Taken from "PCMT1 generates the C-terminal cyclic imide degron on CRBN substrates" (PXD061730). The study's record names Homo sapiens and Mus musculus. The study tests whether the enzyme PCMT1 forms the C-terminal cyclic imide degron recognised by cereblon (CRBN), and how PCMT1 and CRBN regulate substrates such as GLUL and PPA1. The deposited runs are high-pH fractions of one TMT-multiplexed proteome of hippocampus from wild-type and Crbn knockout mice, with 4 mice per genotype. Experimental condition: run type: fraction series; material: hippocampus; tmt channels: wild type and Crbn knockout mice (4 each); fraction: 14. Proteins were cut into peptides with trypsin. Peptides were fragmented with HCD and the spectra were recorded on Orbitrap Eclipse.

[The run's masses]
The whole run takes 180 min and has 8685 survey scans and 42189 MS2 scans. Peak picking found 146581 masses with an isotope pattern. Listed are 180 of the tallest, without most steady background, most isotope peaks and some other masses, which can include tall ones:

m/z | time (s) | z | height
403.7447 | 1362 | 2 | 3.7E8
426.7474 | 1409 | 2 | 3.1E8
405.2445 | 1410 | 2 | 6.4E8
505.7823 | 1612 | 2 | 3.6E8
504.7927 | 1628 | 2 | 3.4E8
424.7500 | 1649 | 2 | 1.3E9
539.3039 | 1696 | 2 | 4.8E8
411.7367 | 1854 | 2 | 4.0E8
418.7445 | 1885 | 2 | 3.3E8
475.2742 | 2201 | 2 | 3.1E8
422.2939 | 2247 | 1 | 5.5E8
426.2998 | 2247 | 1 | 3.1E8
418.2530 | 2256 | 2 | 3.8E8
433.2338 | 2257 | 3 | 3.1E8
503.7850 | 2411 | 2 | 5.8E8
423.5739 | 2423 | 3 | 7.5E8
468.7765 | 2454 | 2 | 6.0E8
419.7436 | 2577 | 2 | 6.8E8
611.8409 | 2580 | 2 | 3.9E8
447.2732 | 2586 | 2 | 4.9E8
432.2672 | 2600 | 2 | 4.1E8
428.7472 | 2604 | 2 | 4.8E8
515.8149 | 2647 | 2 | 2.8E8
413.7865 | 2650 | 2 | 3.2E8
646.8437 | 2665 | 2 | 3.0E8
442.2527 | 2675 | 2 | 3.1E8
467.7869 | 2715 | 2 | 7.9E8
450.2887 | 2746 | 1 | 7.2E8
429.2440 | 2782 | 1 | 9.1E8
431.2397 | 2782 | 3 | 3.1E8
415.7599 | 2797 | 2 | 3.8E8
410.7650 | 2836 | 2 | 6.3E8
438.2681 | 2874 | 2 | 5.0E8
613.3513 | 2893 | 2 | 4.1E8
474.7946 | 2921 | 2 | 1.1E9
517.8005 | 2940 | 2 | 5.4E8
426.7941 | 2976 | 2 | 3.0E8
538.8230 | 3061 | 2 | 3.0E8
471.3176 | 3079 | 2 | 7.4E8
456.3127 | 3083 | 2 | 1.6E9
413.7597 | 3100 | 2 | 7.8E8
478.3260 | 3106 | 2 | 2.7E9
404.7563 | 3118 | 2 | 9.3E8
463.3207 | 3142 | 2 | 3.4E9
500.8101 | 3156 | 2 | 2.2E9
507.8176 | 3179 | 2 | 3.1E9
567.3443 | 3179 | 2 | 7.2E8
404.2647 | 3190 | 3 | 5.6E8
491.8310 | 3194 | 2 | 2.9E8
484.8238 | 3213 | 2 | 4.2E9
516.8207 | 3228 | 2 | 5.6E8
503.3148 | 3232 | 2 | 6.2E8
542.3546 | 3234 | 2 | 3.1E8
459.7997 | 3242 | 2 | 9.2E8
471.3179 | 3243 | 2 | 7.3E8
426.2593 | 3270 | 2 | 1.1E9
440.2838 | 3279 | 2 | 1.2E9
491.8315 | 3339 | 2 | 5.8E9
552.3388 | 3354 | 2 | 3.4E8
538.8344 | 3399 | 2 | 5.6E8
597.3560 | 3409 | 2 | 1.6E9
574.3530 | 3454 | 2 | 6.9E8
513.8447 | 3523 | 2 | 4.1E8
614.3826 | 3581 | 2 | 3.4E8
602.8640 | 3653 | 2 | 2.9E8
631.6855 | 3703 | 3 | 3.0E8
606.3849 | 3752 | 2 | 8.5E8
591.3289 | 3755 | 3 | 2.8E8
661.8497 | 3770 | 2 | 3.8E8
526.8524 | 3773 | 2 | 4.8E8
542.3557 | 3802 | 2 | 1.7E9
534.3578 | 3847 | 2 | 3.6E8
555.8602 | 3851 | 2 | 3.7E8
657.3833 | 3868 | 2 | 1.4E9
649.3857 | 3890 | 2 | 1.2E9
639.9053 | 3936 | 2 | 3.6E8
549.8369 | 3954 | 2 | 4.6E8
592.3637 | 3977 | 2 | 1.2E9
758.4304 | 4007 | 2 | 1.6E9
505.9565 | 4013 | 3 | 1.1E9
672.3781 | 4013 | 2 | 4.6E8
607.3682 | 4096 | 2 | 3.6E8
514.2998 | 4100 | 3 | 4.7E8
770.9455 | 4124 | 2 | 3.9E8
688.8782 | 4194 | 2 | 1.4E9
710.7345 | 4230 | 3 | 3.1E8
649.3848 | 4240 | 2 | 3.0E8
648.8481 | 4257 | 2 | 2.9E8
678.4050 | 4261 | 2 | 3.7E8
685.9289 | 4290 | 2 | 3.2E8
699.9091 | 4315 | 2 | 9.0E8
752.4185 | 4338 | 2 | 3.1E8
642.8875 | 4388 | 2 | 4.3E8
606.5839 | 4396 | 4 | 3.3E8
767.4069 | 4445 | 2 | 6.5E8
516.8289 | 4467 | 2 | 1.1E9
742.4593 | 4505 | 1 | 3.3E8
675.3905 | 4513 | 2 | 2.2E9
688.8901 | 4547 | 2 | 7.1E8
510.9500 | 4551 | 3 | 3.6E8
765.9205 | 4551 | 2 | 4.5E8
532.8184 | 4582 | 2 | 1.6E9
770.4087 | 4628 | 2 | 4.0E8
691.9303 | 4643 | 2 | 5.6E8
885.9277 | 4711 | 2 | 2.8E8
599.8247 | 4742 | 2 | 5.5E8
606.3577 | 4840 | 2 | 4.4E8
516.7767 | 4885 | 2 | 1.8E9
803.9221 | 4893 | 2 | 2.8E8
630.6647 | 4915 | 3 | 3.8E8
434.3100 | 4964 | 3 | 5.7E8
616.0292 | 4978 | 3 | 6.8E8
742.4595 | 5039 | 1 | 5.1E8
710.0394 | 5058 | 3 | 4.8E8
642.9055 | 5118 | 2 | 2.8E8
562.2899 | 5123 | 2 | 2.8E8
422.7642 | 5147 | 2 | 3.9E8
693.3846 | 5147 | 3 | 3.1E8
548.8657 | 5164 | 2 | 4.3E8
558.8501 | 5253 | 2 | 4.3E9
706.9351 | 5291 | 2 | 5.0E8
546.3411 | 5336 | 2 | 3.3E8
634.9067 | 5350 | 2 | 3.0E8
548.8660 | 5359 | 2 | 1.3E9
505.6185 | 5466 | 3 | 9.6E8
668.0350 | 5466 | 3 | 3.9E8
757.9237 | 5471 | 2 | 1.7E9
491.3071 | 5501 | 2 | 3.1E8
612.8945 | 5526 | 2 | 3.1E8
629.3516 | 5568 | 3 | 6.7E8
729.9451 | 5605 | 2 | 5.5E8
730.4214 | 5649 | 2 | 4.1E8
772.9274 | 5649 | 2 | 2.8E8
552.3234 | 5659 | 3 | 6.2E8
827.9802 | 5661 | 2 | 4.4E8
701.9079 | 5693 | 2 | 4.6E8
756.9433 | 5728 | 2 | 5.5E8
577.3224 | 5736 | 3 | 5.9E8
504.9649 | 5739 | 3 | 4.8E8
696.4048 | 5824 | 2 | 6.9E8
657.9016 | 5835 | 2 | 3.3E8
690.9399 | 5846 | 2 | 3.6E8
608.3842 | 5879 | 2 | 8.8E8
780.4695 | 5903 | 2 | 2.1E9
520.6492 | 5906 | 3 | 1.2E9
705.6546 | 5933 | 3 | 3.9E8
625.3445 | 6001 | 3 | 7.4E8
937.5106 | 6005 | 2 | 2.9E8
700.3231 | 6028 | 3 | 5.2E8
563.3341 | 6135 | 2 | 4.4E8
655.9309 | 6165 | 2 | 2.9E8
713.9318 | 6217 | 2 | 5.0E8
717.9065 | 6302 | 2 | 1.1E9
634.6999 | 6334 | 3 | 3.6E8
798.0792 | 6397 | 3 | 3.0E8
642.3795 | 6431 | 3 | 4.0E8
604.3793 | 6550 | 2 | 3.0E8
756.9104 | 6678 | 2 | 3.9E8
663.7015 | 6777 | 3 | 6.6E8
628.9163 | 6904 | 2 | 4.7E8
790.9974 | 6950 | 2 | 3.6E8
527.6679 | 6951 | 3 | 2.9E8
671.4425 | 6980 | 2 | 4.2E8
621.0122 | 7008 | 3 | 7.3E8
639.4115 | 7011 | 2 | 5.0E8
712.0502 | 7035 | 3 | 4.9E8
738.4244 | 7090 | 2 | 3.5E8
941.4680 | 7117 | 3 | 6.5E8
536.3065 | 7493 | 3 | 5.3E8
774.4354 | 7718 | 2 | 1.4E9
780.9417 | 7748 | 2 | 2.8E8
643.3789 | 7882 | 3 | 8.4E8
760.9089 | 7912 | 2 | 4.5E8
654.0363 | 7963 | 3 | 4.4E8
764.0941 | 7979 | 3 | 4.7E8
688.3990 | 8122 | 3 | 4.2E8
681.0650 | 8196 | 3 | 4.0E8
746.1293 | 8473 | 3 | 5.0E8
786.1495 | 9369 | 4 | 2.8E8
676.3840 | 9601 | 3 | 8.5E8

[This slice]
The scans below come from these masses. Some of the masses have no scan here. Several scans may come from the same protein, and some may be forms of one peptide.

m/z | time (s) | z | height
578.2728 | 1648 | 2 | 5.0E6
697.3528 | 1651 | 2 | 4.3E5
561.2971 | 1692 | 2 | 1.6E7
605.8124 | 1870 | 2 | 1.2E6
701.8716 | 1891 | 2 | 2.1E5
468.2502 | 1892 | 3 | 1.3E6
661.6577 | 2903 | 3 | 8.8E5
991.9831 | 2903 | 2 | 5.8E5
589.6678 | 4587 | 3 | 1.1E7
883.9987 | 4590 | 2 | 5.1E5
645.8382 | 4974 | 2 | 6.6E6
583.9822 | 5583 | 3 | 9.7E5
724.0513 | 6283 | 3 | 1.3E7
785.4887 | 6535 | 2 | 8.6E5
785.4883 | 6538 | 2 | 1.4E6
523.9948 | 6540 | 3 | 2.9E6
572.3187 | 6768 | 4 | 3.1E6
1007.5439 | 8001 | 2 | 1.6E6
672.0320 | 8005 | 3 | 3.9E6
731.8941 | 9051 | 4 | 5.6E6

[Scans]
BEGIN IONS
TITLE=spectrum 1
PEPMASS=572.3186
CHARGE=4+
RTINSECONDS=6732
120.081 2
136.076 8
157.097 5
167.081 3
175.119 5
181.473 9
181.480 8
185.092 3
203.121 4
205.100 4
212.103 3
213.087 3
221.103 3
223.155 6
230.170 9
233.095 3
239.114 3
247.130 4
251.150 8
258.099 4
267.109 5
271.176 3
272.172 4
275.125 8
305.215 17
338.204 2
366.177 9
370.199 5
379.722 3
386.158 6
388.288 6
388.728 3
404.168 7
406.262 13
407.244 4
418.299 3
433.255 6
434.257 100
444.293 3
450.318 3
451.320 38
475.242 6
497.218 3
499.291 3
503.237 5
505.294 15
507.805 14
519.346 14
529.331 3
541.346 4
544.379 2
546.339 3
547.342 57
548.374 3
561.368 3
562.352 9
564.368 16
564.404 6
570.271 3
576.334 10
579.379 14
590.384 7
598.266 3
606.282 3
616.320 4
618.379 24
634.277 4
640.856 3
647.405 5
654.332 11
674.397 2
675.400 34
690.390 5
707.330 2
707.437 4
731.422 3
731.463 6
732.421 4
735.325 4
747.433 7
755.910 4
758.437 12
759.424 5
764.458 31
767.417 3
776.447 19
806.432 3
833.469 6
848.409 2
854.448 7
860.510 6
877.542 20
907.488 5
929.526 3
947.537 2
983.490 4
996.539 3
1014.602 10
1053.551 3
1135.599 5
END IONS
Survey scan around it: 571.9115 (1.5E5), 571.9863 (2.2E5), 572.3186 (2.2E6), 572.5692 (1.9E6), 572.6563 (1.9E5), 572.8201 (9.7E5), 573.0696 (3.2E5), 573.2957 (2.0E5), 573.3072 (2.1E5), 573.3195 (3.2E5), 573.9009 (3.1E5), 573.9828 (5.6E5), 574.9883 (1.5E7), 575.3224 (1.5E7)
Best hit: [+304.2071]-ELQTMVEHHLGQQK[+304.2071]
Confidence in the match: firm, 99%
Competing matches: none
Fragment annotation:
* 205.10 = TM-CO internal
* 223.16 = HL-CO internal
* 233.10 = TM internal
* 239.11 = EH-CO internal
* 247.13 = HH-CO internal
* 251.15 = HL internal
* 267.11 = EH internal
* 275.13 = HH internal
* 305.22 = tag ion
* 366.18 = VEH internal
* 386.16 = EHH-H2O internal
* 404.17 = EHH internal
* 406.26 = a1
* 434.26 = b1
* 451.32 = y1
* 497.22 = MVEH internal
* 499.29 = y6-NH3²⁺
* 503.24 = VEHH internal
* 507.81 = y6²⁺
* 519.35 = a2
* 529.33 = b2-H2O
* 547.34 = b2
* 561.37 = y2-H2O
* 562.35 = y2-NH3
* 576.33 = y7²⁺
* 579.38 = y2
* 640.86 = y8²⁺
* 647.41 = a3
* 675.40 = b3
* 690.39 = y9²⁺
* 707.44 = y3
* 747.43 = y4-NH3
* 755.91 = y10²⁺
* 758.44 = b4-H2O
* 759.42 = b4-NH3
* 764.46 = y4
* 776.45 = b4
* 806.43 = y11²⁺
* 854.45 = b12²⁺
* 860.51 = y5-NH3
* 877.54 = y5
* 907.49 = b5
* 1014.60 = y6
* 1135.60 = b7

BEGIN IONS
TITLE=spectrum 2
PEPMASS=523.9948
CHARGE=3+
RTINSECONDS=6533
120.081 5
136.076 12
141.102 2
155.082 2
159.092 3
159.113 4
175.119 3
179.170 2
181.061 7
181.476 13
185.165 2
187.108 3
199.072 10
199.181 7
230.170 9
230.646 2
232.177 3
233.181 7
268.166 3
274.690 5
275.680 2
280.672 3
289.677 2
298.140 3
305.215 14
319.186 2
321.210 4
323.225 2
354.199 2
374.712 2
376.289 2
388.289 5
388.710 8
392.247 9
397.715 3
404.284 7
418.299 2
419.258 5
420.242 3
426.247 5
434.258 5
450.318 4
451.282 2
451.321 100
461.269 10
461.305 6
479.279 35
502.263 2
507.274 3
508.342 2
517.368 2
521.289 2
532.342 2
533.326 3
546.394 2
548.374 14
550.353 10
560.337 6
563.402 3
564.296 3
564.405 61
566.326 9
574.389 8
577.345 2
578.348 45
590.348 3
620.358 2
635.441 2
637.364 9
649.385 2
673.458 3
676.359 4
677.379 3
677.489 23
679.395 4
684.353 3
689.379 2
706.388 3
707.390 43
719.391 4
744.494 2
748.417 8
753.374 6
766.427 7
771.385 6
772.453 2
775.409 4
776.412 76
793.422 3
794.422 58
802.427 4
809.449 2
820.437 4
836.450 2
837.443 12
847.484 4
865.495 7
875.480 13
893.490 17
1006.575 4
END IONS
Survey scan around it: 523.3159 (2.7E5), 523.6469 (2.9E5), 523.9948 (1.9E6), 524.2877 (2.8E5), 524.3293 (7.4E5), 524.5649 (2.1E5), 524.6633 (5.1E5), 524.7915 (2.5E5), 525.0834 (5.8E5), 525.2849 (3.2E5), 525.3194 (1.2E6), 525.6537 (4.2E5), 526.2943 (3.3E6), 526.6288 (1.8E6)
Best hit: [+304.2071]-SSVESVLIK[+304.2071]
Confidence in the match: firm, 99%
Competing matches: none
Fragment annotation:
* 159.11 = SV-CO internal
* 187.11 = SV internal
* 305.22 = tag ion
* 392.25 = b1
* 451.28 = a2
* 451.32 = y1
* 461.27 = b2-H2O
* 479.28 = b2
* 546.39 = y2-H2O
* 550.35 = a3
* 560.34 = b3-H2O
* 564.41 = y2
* 578.35 = b3
* 677.49 = y3
* 679.40 = a4
* 689.38 = b4-H2O
* 707.39 = b4
* 766.43 = a5
* 776.41 = b5-H2O
* 794.42 = b5
* 865.50 = a6
* 875.48 = b6-H2O
* 893.49 = b6
* 1006.58 = b7

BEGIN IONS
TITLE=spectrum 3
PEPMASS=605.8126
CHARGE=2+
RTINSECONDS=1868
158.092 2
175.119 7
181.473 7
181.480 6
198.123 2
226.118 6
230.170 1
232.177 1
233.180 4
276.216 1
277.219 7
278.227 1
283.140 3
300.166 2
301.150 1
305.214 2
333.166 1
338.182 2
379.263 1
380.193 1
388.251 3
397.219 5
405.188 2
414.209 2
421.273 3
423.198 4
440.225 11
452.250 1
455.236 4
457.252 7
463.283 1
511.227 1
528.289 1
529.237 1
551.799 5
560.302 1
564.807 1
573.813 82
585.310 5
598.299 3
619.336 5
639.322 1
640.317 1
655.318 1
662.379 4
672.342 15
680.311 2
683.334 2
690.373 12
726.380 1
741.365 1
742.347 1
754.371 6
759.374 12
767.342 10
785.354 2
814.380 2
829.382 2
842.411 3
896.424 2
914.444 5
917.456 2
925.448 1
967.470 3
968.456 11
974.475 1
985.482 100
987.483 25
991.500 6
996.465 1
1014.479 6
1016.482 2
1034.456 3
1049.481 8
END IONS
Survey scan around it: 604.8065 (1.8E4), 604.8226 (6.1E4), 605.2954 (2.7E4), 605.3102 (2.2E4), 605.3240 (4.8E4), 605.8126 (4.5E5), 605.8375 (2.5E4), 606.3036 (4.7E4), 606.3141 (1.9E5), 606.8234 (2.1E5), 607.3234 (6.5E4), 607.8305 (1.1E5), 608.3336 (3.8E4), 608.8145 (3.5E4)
Best hit: [+304.2071]-M[+15.9949]SSGAPQGR
Confidence in the match: firm, 99%
Competing matches: none
Fragment annotation:
* 158.09 = y1-NH3
* 175.12 = y1
* 305.21 = tag ion
* 380.19 = y8²⁺
* 440.23 = y4-NH3
* 452.25 = b1
* 457.25 = y4
* 528.29 = y5
* 573.81 = precursor-CH4SO²⁺
* 585.31 = y6
* 619.34 = b4-CH4SO
* 655.32 = y7-NH3
* 672.34 = y7
* 683.33 = b4
* 690.37 = b5-CH4SO
* 726.38 = a5
* 741.37 = y8-H2O
* 742.35 = y8-NH3
* 754.37 = b5
* 759.37 = y8

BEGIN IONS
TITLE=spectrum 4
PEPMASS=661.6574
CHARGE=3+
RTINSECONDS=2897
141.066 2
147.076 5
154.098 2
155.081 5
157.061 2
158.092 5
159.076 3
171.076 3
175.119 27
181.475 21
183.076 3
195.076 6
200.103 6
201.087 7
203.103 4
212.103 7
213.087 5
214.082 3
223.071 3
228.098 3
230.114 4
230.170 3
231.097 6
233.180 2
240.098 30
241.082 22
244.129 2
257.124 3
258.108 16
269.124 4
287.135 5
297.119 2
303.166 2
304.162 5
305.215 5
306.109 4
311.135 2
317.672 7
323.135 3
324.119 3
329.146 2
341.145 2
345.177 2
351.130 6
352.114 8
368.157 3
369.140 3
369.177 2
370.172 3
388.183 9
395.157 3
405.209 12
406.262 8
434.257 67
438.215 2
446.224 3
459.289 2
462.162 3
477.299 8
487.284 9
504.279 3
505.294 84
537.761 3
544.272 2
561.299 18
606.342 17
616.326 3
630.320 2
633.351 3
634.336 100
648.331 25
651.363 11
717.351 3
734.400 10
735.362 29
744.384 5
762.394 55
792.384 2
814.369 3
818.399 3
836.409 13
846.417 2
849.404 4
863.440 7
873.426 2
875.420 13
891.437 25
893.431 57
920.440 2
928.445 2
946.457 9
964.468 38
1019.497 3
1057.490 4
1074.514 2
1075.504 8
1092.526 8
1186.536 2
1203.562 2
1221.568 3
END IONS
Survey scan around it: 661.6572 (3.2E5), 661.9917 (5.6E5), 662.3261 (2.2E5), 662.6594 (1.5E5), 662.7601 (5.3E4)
Best hit: [+304.2071]-EAEQEQAGTSSGVTER
Confidence in the match: firm, 99%
Competing matches: none
Fragment annotation:
* 141.07 = GT-H2O internal
* 158.09 = y1-NH3
* 159.08 = GT internal
* 175.12 = y1
* 183.08 = AE-H2O internal
* 200.10 = QA internal
* 201.09 = AE internal
* 203.10 = TE-CO internal
* 212.10 = AGT-H2O internal
* 213.09 = TE-H2O internal
* 230.11 = AGT internal
* 231.10 = TE internal
* 240.10 = EQ-H2O internal
* 244.13 = y4-NH3²⁺
* 257.12 = QAG internal
* 258.11 = EQ internal
* 287.14 = y2-NH3
* 304.16 = y2
* 305.22 = tag ion
* 311.14 = AEQ-H2O internal
* 329.15 = AEQ internal
* 345.18 = SGVT internal
* 388.18 = y3-NH3
* 405.21 = y3
* 406.26 = a1
* 434.26 = b1
* 438.22 = y9-H2O²⁺
* 477.30 = a2
* 487.28 = b2-H2O
* 504.28 = y4
* 505.29 = b2
* 537.76 = y11-H2O²⁺
* 544.27 = y5-NH3
* 561.30 = y5
* 606.34 = a3
* 616.33 = b3-H2O
* 630.32 = y6-H2O
* 634.34 = b3
* 648.33 = y6
* 717.35 = y7-H2O
* 734.40 = a4
* 735.36 = y7
* 744.38 = b4-H2O
* 762.39 = b4
* 818.40 = y8-H2O
* 836.41 = y8
* 863.44 = a5
* 873.43 = b5-H2O
* 875.42 = y9-H2O
* 891.44 = b5
* 893.43 = y9
* 946.46 = y10-H2O
* 964.47 = y10
* 1019.50 = b6
* 1074.51 = y11-H2O
* 1075.50 = y11-NH3
* 1092.53 = y11
* 1203.56 = y12-H2O
* 1221.57 = y12

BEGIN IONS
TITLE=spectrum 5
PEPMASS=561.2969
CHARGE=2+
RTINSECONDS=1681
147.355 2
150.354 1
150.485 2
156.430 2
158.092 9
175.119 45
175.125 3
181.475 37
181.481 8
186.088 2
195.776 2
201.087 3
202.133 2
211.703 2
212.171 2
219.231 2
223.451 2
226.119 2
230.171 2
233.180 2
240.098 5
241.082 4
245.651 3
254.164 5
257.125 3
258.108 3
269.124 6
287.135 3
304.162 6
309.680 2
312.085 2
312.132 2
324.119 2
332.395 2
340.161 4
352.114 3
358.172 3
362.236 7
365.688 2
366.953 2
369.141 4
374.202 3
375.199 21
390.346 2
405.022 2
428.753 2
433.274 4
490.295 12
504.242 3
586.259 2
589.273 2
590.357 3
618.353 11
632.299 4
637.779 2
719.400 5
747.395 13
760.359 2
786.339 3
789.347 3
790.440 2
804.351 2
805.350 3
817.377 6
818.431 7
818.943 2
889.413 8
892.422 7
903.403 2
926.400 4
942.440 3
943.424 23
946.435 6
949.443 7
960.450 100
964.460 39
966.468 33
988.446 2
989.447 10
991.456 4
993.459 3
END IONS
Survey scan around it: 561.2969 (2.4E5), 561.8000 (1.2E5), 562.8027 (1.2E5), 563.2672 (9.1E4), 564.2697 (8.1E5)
Best hit: [+304.2071]-GQQEAER
Confidence in the match: firm, 99%
Competing matches: none
Fragment annotation:
* 158.09 = y1-NH3
* 175.12 = y1
* 287.14 = y2-NH3
* 304.16 = y2
* 358.17 = y3-NH3
* 362.24 = b1
* 375.20 = y3
* 490.30 = b2
* 504.24 = y4
* 590.36 = a3
* 618.35 = b3
* 632.30 = y5
* 719.40 = a4
* 747.40 = b4
* 760.36 = y6
* 790.44 = a5
* 818.43 = b5

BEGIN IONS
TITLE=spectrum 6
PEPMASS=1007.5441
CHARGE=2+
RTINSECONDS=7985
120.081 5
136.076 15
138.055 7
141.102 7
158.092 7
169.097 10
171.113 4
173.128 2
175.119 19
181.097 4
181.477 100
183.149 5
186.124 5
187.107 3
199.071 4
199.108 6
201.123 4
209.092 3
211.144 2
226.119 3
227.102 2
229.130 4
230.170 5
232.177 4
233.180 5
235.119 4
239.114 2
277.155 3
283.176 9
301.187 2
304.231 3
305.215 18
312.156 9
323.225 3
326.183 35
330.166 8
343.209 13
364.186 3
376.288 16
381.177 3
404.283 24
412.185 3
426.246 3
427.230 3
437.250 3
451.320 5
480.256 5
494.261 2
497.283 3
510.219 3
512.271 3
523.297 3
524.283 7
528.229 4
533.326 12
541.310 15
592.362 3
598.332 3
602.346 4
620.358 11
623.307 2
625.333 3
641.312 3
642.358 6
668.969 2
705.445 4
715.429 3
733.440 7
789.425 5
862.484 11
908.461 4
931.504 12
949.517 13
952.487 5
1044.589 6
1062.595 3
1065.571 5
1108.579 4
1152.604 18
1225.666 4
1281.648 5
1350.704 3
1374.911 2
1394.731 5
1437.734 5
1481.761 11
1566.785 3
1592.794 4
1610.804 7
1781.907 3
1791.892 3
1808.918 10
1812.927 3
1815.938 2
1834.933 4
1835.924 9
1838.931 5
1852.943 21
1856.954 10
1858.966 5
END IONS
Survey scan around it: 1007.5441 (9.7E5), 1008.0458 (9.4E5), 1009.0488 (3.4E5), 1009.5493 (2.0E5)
Best hit: [+304.2071]-VESLESLYFTPTPAR
Confidence in the match: firm, 99%
Competing matches: none
Fragment annotation:
* 120.08 = Imm-F
* 136.08 = Imm-Y
* 141.10 = PA-CO internal
* 158.09 = y1-NH3
* 169.10 = PA internal
* 171.11 = TP-CO internal
* 173.13 = SL-CO internal
* 175.12 = y1
* 181.10 = TP-H2O internal
* 199.11 = TP internal
* 201.12 = SL internal
* 229.13 = y2-NH3
* 277.16 = LY internal
* 305.22 = tag ion
* 312.16 = ESL-H2O internal
* 326.18 = y3-NH3
* 330.17 = ESL internal
* 343.21 = y3
* 364.19 = SLY internal
* 376.29 = a1
* 404.28 = b1
* 412.19 = YFT internal
* 426.25 = y4-H2O
* 427.23 = y4-NH3
* 523.30 = y5-H2O
* 524.28 = y5-NH3
* 533.33 = b2
* 541.31 = y5
* 592.36 = a3
* 602.35 = b3-H2O
* 620.36 = b3
* 625.33 = y6-NH3
* 642.36 = y6
* 705.45 = a4
* 715.43 = b4-H2O
* 733.44 = b4
* 789.43 = y7
* 862.48 = b5
* 931.50 = b6-H2O
* 949.52 = b6
* 952.49 = y8
* 1044.59 = b7-H2O
* 1062.60 = b7
* 1065.57 = y9
* 1152.60 = y10
* 1225.67 = b8
* 1281.65 = y11
* 1394.73 = y12
* 1481.76 = y13
* 1592.79 = y14-H2O
* 1610.80 = y14

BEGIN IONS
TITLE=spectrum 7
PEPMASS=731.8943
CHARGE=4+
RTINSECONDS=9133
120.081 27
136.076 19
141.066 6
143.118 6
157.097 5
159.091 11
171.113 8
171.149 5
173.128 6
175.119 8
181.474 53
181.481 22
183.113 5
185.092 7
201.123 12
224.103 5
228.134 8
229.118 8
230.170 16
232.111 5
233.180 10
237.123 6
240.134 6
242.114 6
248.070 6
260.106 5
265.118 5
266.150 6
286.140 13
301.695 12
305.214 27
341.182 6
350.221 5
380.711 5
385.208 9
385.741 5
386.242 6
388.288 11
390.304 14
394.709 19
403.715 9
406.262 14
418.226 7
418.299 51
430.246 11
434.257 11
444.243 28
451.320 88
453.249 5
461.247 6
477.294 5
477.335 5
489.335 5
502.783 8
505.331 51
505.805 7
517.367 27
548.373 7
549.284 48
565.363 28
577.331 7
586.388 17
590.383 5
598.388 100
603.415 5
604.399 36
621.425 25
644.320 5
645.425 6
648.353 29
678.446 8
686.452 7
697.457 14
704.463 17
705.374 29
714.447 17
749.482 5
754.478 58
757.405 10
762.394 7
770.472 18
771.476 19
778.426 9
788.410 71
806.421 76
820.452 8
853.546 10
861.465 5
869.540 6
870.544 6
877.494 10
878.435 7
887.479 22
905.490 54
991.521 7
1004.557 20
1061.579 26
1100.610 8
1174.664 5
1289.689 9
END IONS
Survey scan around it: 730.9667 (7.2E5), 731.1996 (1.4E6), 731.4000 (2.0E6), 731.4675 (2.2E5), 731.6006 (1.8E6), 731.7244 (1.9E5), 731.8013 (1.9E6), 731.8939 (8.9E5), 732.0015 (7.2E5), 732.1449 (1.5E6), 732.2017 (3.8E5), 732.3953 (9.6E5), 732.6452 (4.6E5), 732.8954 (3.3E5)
Best hit: [+304.2071]-EDVGTVVGIDLGTTYSC[+57.0215]VGVFK[+304.2071]
Confidence in the match: firm, 99%
Competing matches: none
Fragment annotation:
* 120.08 = Imm-F
* 136.08 = Imm-Y
* 143.12 = GI-CO internal
* 157.10 = VG internal
* 171.11 = GI internal
* 173.13 = TV-CO internal
* 183.11 = TV-H2O internal
* 201.12 = TV internal
* 229.12 = ID internal
* 232.11 = C[+57.0215]V-CO internal
* 237.12 = TY-CO internal
* 248.07 = SC[+57.0215] internal
* 260.11 = C[+57.0215]V internal
* 265.12 = TY internal
* 286.14 = GID internal
* 305.21 = tag ion
* 385.21 = VGID internal
* 406.26 = a1
* 434.26 = b1
* 451.32 = y1
* 549.28 = b2
* 598.39 = y2
* 648.35 = b3
* 697.46 = y3
* 705.37 = b4
* 754.48 = y4
* 778.43 = a5
* 788.41 = b5-H2O
* 806.42 = b5
* 853.55 = y5
* 877.49 = a6
* 887.48 = b6-H2O
* 905.49 = b6
* 1004.56 = b7
* 1061.58 = b8
* 1100.61 = y7
* 1174.66 = b9
* 1289.69 = b10
Probable second peptide in the scan: [+304.2071]-TVPPAVTGVTFLSGGQSEEEASINLNAINK[+304.2071] [z=5] - b2 505.33, y2 565.36, y3 678.45, y4 749.48, b5 770.47, b6 869.54

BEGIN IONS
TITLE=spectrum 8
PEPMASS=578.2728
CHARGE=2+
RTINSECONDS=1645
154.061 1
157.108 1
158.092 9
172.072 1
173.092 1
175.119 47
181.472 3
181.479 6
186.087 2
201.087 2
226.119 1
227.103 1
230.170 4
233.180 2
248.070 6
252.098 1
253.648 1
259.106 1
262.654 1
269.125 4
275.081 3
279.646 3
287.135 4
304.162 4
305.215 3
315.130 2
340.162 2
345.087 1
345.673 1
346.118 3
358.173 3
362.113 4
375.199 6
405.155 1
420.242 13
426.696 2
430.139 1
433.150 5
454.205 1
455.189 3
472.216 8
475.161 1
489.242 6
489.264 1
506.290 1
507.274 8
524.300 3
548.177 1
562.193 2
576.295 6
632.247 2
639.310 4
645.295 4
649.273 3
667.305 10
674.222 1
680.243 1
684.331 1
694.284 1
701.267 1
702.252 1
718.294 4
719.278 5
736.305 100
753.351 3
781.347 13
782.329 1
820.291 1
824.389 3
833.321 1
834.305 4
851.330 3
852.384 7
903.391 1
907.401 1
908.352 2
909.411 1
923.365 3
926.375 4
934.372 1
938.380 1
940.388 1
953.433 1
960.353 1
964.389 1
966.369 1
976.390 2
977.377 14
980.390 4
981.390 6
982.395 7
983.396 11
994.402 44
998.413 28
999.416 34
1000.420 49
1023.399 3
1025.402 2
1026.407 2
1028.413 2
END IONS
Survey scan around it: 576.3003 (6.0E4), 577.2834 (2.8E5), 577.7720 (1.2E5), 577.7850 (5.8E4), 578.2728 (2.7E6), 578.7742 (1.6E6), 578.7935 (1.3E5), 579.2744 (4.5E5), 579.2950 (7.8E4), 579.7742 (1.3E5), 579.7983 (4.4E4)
Best hit: [+304.2071]-DSC[+57.0215]NAER
Confidence in the match: firm, 99%
Competing matches: none
Fragment annotation:
* 157.11 = y1-H2O
* 158.09 = y1-NH3
* 173.09 = AE-CO internal
* 175.12 = y1
* 186.09 = NA internal
* 201.09 = AE internal
* 248.07 = SC[+57.0215] internal
* 275.08 = C[+57.0215]N internal
* 287.14 = y2-NH3
* 304.16 = y2
* 305.22 = tag ion
* 315.13 = NAE internal
* 346.12 = C[+57.0215]NA internal
* 358.17 = y3-NH3
* 362.11 = SC[+57.0215]N internal
* 375.20 = y3
* 420.24 = b1
* 433.15 = SC[+57.0215]NA internal
* 472.22 = y4-NH3
* 475.16 = C[+57.0215]NAE internal
* 489.24 = y4
* 489.26 = b2-H2O
* 507.27 = b2
* 632.25 = y5-NH3
* 639.31 = a3
* 649.27 = y5
* 667.31 = b3
* 718.29 = y6-H2O
* 719.28 = y6-NH3
* 736.31 = y6
* 753.35 = a4
* 781.35 = b4
* 824.39 = a5
* 852.38 = b5

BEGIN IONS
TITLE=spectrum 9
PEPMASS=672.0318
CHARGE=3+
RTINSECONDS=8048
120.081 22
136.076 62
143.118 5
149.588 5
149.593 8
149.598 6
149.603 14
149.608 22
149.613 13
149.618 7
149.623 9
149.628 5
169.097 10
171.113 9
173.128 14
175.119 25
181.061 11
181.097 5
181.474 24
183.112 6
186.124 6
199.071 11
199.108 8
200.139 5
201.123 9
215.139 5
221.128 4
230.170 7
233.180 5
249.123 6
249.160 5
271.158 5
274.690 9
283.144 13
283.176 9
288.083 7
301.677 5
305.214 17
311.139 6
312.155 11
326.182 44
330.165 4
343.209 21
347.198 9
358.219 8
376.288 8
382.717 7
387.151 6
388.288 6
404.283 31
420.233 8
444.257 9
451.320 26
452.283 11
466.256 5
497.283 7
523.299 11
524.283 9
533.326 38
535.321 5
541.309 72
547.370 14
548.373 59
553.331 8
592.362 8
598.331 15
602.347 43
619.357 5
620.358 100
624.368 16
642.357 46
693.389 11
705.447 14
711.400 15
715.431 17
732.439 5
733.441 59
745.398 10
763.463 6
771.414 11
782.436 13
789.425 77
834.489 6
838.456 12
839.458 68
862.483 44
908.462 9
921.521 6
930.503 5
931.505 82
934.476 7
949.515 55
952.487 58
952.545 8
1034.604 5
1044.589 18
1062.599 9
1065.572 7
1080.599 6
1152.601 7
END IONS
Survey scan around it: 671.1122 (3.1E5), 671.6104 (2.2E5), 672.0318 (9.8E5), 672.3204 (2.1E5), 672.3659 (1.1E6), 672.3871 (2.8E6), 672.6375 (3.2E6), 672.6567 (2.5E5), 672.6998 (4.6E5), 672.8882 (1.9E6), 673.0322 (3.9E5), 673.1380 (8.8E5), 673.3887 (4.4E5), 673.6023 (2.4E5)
Same neutral mass as scan 6, at another charge. Shared peaks include scan 6's y1, y3, y5, y6, y7, y8, y9 and y10.
Best hit: [+304.2071]-VESLESLYFTPTPAR
Confidence in the match: firm, 99%
Competing matches: none
Fragment annotation:
* 120.08 = Imm-F
* 136.08 = Imm-Y
* 169.10 = PA internal
* 171.11 = TP-CO internal
* 173.13 = SL-CO internal
* 175.12 = y1
* 181.10 = TP-H2O internal
* 183.11 = SL-H2O internal
* 199.11 = TP internal
* 201.12 = SL internal
* 221.13 = FT-CO internal
* 249.12 = FT internal
* 271.16 = y5²⁺
* 283.14 = YF-CO internal
* 305.21 = tag ion
* 311.14 = YF internal
* 312.16 = ESL-H2O internal
* 326.18 = y3-NH3
* 330.17 = ESL internal
* 343.21 = y3
* 376.29 = a1
* 404.28 = b1
* 444.26 = y4
* 523.30 = y5-H2O
* 524.28 = y5-NH3
* 533.33 = b2
* 541.31 = y5
* 592.36 = a3
* 602.35 = b3-H2O
* 620.36 = b3
* 642.36 = y6
* 705.45 = a4
* 715.43 = b4-H2O
* 733.44 = b4
* 771.41 = y7-H2O
* 789.43 = y7
* 834.49 = a5
* 862.48 = b5
* 921.52 = a6
* 931.51 = b6-H2O
* 934.48 = y8-H2O
* 949.52 = b6
* 952.49 = y8
* 1034.60 = a7
* 1044.59 = b7-H2O
* 1062.60 = b7
* 1065.57 = y9
* 1152.60 = y10

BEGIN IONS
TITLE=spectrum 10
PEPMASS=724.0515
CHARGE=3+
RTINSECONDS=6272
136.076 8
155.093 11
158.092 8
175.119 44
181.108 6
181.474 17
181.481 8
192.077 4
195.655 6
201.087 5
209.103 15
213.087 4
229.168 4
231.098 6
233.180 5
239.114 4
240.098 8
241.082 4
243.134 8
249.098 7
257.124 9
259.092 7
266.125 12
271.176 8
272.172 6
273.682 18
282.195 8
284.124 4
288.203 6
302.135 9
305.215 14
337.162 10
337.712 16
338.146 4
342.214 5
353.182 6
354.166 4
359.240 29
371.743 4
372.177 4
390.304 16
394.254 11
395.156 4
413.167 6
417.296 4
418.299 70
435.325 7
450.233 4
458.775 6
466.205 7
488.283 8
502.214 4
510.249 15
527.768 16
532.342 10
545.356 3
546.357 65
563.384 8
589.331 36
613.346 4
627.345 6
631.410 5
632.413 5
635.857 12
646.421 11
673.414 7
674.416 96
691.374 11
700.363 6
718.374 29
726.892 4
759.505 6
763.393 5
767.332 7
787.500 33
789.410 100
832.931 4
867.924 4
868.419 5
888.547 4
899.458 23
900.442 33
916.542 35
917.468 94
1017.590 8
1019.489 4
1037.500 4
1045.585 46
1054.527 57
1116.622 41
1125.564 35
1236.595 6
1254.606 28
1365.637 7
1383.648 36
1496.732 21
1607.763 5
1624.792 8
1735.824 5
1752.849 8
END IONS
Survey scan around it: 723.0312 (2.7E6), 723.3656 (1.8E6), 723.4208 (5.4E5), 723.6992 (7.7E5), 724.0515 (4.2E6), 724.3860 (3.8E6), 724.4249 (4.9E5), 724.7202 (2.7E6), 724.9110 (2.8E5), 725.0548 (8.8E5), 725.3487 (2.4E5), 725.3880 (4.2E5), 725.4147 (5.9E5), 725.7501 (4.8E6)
Best hit: [+304.2071]-IQQLEEAHQAETEALR
Confidence in the match: firm, 99%
Competing matches: none
Fragment annotation:
* 158.09 = y1-NH3
* 175.12 = y1
* 181.11 = AH-CO internal
* 201.09 = EA internal
* 209.10 = AH internal
* 213.09 = ET-H2O internal
* 231.10 = ET internal
* 241.08 = EE-H2O internal
* 243.13 = LE internal
* 257.12 = QQ internal
* 259.09 = EE internal
* 266.13 = HQ internal
* 271.18 = y2-NH3
* 284.12 = AET-H2O internal
* 288.20 = y2
* 302.14 = AET internal
* 305.22 = tag ion
* 337.16 = AHQ internal
* 338.15 = EAH internal
* 342.21 = y3-NH3
* 354.17 = LEE-H2O internal
* 359.24 = y3
* 372.18 = LEE internal
* 390.30 = a1
* 418.30 = b1
* 450.23 = y8-H2O²⁺
* 466.21 = EAHQ internal
* 488.28 = y4
* 527.77 = y9²⁺
* 546.36 = b2
* 589.33 = y5
* 627.35 = b8²⁺
* 646.42 = a3
* 674.42 = b3
* 691.37 = b9²⁺
* 700.36 = y6-H2O
* 718.37 = y6
* 726.89 = b10²⁺
* 759.51 = a4
* 787.50 = b4
* 789.41 = y7
* 832.93 = b12-H2O²⁺
* 867.92 = y15-H2O²⁺
* 868.42 = y15-NH3²⁺
* 888.55 = a5
* 899.46 = y8-H2O
* 900.44 = y8-NH3
* 916.54 = b5
* 917.47 = y8
* 1017.59 = a6
* 1037.50 = y9-NH3
* 1045.59 = b6
* 1054.53 = y9
* 1116.62 = b7
* 1125.56 = y10
* 1236.60 = y11-H2O
* 1254.61 = y11
* 1365.64 = y12-H2O
* 1383.65 = y12
* 1496.73 = y13
* 1607.76 = y14-NH3
* 1624.79 = y14
* 1735.82 = y15-NH3
* 1752.85 = y15

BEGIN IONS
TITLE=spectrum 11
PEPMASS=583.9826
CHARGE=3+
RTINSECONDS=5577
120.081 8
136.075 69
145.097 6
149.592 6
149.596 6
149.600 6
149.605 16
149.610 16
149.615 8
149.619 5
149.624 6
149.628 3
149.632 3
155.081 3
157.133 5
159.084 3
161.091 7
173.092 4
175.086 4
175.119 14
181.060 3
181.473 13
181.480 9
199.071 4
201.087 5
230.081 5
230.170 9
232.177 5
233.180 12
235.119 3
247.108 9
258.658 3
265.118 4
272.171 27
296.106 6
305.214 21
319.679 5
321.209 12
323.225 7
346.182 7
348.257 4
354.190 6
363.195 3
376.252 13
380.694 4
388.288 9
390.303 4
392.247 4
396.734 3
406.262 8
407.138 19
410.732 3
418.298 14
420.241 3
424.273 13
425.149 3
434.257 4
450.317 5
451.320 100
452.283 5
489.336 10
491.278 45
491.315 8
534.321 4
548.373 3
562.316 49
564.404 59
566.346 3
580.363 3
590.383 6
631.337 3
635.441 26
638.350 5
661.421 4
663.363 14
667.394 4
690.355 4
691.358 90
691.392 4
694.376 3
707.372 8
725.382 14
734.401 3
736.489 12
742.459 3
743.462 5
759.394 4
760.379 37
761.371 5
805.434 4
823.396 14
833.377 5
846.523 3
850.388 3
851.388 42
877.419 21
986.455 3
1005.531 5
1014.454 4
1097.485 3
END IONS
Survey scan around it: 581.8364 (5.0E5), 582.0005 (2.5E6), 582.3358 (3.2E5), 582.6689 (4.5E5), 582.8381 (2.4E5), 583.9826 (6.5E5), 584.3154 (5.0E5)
Best hit: [+304.2071]-ADAEC[+57.0215]YTALK[+304.2071]
Confidence in the match: firm, 99%
Competing matches: none
Fragment annotation:
* 136.08 = Imm-Y
* 145.10 = TA-CO internal
* 155.08 = TA-H2O internal
* 173.09 = TA internal
* 201.09 = AE internal
* 247.11 = YT-H2O internal
* 265.12 = YT internal
* 305.21 = tag ion
* 348.26 = a1
* 376.25 = b1
* 407.14 = C[+57.0215]YT-H2O internal
* 425.15 = C[+57.0215]YT internal
* 451.32 = y1
* 491.28 = b2
* 534.32 = a3
* 562.32 = b3
* 564.40 = y2
* 635.44 = y3
* 663.36 = a4
* 691.36 = b4
* 736.49 = y4
* 823.40 = a5
* 833.38 = b5-H2O
* 851.39 = b5
* 986.46 = a6
* 1014.45 = b6
* 1097.49 = b7-H2O

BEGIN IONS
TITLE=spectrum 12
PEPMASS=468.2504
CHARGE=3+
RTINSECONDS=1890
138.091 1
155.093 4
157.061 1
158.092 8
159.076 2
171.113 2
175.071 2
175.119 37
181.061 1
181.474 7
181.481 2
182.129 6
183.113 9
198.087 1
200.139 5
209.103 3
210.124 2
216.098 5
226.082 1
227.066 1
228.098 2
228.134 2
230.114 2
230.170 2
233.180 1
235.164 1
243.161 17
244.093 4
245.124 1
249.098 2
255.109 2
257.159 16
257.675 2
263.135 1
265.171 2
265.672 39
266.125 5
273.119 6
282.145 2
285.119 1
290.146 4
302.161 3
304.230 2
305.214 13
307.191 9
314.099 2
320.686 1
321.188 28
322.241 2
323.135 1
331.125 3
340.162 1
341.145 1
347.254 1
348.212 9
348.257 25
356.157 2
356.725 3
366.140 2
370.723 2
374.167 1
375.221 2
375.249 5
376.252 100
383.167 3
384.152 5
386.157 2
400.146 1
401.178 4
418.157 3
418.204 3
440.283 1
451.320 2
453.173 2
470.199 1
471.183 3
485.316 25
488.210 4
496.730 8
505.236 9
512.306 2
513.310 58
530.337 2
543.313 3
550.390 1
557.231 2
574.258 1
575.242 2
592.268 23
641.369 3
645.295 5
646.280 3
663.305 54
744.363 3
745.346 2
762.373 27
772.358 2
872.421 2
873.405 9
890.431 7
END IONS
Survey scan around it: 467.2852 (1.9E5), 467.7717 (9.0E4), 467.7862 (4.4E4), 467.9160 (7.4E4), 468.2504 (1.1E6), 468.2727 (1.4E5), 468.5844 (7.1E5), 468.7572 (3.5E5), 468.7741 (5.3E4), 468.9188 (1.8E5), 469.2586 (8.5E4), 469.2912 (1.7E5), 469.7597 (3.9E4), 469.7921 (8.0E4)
Best hit: [+304.2071]-AHQVASSQDR
Confidence in the match: firm, 99%
Competing matches: none
Fragment annotation:
* 157.06 = SS-H2O internal
* 158.09 = y1-NH3
* 159.08 = AS internal
* 171.11 = VA internal
* 175.07 = SS internal
* 175.12 = y1
* 198.09 = SQ-H2O internal
* 200.14 = QV-CO internal
* 216.10 = SQ internal
* 228.13 = QV internal
* 244.09 = QD internal
* 257.16 = b2²⁺
* 266.13 = HQ internal
* 273.12 = y2-NH3
* 290.15 = y2
* 305.21 = tag ion
* 321.19 = b3²⁺
* 331.13 = SQD internal
* 348.26 = a1
* 370.72 = b4²⁺
* 374.17 = ASSQ internal
* 376.25 = b1
* 401.18 = y3-NH3
* 418.16 = SSQD internal
* 418.20 = y3
* 485.32 = a2
* 488.21 = y4-NH3
* 505.24 = y4
* 513.31 = b2
* 574.26 = y5-H2O
* 575.24 = y5-NH3
* 592.27 = y5
* 641.37 = b3
* 645.30 = y6-H2O
* 646.28 = y6-NH3
* 663.31 = y6
* 744.36 = y7-H2O
* 745.35 = y7-NH3
* 762.37 = y7
* 872.42 = y8-H2O
* 873.41 = y8-NH3
* 890.43 = y8

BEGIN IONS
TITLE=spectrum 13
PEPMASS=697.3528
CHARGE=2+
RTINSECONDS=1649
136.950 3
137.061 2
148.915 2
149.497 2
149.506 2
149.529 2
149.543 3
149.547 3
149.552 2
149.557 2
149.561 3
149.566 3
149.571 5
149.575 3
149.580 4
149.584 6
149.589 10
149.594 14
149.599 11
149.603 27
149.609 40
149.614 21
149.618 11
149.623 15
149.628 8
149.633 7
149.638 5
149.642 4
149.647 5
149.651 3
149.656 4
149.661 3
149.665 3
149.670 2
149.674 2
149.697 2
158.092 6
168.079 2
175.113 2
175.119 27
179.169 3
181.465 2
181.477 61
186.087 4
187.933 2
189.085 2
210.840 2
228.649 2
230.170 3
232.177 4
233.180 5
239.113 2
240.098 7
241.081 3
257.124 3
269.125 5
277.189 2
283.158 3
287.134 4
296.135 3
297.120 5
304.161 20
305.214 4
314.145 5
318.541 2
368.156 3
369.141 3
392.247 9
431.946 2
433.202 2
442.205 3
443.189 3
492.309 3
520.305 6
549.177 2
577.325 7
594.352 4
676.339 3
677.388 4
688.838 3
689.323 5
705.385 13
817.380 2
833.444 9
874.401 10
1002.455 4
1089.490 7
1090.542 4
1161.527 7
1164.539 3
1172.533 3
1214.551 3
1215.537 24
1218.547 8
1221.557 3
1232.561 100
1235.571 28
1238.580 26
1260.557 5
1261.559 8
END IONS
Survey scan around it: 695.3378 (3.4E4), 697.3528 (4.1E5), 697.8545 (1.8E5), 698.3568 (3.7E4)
Best hit: [+304.2071]-SQGQQQEER
Confidence in the match: firm, 99%
Competing matches: none
Fragment annotation:
* 158.09 = y1-NH3
* 175.12 = y1
* 287.13 = y2-NH3
* 304.16 = y2
* 305.21 = tag ion
* 392.25 = b1
* 433.20 = y3
* 492.31 = a2
* 520.31 = b2
* 577.33 = b3
* 677.39 = a4
* 688.84 = precursor-NH3²⁺
* 689.32 = y5
* 705.39 = b4
* 817.38 = y6
* 833.44 = b5
* 874.40 = y7
* 1002.46 = y8
* 1090.54 = b7

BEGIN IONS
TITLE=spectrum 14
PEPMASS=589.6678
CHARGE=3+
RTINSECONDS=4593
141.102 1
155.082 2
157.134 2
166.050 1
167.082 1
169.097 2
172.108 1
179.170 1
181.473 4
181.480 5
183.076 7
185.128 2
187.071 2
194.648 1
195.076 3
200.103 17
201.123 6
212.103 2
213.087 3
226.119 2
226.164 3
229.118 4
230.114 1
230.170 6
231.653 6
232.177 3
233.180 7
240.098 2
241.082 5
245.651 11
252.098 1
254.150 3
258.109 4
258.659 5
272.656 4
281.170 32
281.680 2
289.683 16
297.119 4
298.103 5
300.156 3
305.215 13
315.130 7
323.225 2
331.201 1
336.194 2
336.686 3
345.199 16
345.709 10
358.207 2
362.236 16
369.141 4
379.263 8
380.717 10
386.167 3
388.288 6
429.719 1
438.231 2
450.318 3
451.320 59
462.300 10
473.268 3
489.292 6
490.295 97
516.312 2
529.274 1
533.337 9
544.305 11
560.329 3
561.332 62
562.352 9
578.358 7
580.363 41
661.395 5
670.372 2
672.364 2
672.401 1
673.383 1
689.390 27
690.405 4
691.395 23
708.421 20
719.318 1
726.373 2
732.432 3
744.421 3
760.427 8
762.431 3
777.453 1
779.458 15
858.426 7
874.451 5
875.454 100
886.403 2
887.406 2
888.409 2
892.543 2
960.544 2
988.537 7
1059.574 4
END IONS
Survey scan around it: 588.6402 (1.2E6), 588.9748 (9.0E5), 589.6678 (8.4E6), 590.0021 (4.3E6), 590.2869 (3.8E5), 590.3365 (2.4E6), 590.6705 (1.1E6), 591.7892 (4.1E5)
Best hit: [+304.2071]-GQAQADLAQEK[+304.2071]
Confidence in the match: firm, 99%
Competing matches: none
Fragment annotation:
* 157.13 = LA-CO internal
* 172.11 = QA-CO internal
* 185.13 = LA internal
* 187.07 = AD internal
* 200.10 = QA internal
* 201.12 = DL-CO internal
* 226.16 = y1²⁺
* 229.12 = DL internal
* 230.11 = QE-CO internal
* 240.10 = QE-H2O internal
* 258.11 = QE internal
* 281.68 = y2-H2O²⁺
* 300.16 = ADL internal
* 305.22 = tag ion
* 315.13 = QAD internal
* 345.71 = y3-H2O²⁺
* 362.24 = b1
* 386.17 = AQAD internal
* 451.32 = y1
* 462.30 = a2
* 473.27 = b2-NH3
* 490.30 = b2
* 533.34 = a3
* 544.31 = b3-NH3
* 561.33 = b3
* 562.35 = y2-H2O
* 580.36 = y2
* 661.40 = a4
* 672.36 = b4-NH3
* 689.39 = b4
* 690.41 = y3-H2O
* 691.40 = y3-NH3
* 708.42 = y3
* 732.43 = a5
* 760.43 = b5
* 762.43 = y4-NH3
* 779.46 = y4
* 858.43 = b6-NH3
* 875.45 = b6
* 892.54 = y5
* 960.54 = a7
* 988.54 = b7
* 1059.57 = b8

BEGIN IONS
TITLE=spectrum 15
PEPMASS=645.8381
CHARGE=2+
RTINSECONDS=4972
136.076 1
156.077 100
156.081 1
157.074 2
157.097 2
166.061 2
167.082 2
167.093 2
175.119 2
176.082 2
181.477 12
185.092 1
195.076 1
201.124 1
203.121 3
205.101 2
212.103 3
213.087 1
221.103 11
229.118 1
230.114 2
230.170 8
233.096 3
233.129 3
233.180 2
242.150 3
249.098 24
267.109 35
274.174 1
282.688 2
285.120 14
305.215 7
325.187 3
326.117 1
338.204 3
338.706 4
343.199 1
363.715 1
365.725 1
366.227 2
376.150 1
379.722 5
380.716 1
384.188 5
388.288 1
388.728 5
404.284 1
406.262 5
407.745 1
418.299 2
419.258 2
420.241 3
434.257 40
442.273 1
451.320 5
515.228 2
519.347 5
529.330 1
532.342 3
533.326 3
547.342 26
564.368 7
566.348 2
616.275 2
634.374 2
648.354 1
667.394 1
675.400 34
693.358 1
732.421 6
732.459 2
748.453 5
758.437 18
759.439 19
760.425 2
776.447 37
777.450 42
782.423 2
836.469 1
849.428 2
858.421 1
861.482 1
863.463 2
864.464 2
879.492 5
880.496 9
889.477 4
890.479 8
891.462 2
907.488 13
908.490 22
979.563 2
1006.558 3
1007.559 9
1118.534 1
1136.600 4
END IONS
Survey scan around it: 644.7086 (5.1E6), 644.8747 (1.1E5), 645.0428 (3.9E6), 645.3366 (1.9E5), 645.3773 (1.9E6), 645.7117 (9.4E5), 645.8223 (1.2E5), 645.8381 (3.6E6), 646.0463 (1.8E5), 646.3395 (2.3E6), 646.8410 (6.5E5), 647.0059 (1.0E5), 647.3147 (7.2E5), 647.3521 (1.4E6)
Against scan 1, the neutral mass is about 995.58 Da lighter. The peaks in common include scan 1's b1, b2, b3, b4 and b5.
Best hit: [+304.2071]-ELQTMVEH
Confidence in the match: firm, 99%
Competing matches: none
Fragment annotation:
* 156.08 = y1
* 201.12 = VE-CO internal
* 205.10 = TM-CO internal
* 212.10 = QT-H2O internal
* 229.12 = VE internal
* 230.11 = QT internal
* 233.10 = TM internal
* 242.15 = LQ internal
* 267.11 = y2-H2O
* 285.12 = y2
* 305.22 = tag ion
* 325.19 = LQT-H2O internal
* 343.20 = LQT internal
* 384.19 = y3
* 406.26 = a1
* 434.26 = b1
* 515.23 = y4
* 519.35 = a2
* 529.33 = b2-H2O
* 547.34 = b2
* 616.28 = y5
* 675.40 = b3
* 748.45 = a4
* 758.44 = b4-H2O
* 776.45 = b4
* 879.49 = a5
* 889.48 = b5-H2O
* 907.49 = b5
* 1006.56 = b6

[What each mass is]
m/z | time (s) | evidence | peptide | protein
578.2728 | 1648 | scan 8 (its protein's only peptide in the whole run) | [+304.2071]-DSC[+57.0215]NAER | Rab3ip (rests on one peptide)
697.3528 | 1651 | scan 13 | [+304.2071]-SQGQQQEER | Numa1
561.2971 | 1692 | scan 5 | [+304.2071]-GQQEAER | Numa1
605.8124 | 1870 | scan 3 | [+304.2071]-M[+15.9949]SSGAPQGR | Numa1
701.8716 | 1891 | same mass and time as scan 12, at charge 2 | [+304.2071]-AHQVASSQDR | Mettl13
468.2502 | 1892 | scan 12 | [+304.2071]-AHQVASSQDR | Mettl13
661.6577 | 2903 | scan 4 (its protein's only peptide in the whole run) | [+304.2071]-EAEQEQAGTSSGVTER | Usp11 (rests on one peptide)
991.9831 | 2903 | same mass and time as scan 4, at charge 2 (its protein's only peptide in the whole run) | [+304.2071]-EAEQEQAGTSSGVTER | Usp11 (rests on one peptide)
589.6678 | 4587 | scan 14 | [+304.2071]-GQAQADLAQEK[+304.2071] | Numa1
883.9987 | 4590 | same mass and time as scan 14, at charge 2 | [+304.2071]-GQAQADLAQEK[+304.2071] | Numa1
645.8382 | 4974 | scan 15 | [+304.2071]-ELQTMVEH | Ppp1r1a
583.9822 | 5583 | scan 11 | [+304.2071]-ADAEC[+57.0215]YTALK[+304.2071] | Erlin2
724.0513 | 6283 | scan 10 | [+304.2071]-IQQLEEAHQAETEALR | Numa1
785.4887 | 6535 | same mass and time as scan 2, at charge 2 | [+304.2071]-SSVESVLIK[+304.2071] | Smcr8
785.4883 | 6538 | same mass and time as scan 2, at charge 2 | [+304.2071]-SSVESVLIK[+304.2071] | Smcr8
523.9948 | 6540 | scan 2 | [+304.2071]-SSVESVLIK[+304.2071] | Smcr8
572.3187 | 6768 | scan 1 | [+304.2071]-ELQTMVEHHLGQQK[+304.2071] | Ppp1r1a
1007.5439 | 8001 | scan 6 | [+304.2071]-VESLESLYFTPTPAR | Numa1
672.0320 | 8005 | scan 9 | [+304.2071]-VESLESLYFTPTPAR | Numa1
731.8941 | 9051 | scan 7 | [+304.2071]-EDVGTVVGIDLGTTYSC[+57.0215]VGVFK[+304.2071] | Hspa5

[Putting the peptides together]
- Scans 1 and 15: 2 peptides of Protein phosphatase 1 regulatory subunit 1A (Ppp1r1a, Q9ERT9). These scans cover residues 83-96 of its 171 residues.
- Scans 3, 5, 6, 9, 10, 13 and 14: 6 peptides of Nuclear mitotic apparatus protein 1 (Numa1, E9Q7G0). These scans cover residues 765-780, 978-986, 1001-1011, 1212-1218, 1749-1763 and 1873-1881 of its 2094 residues.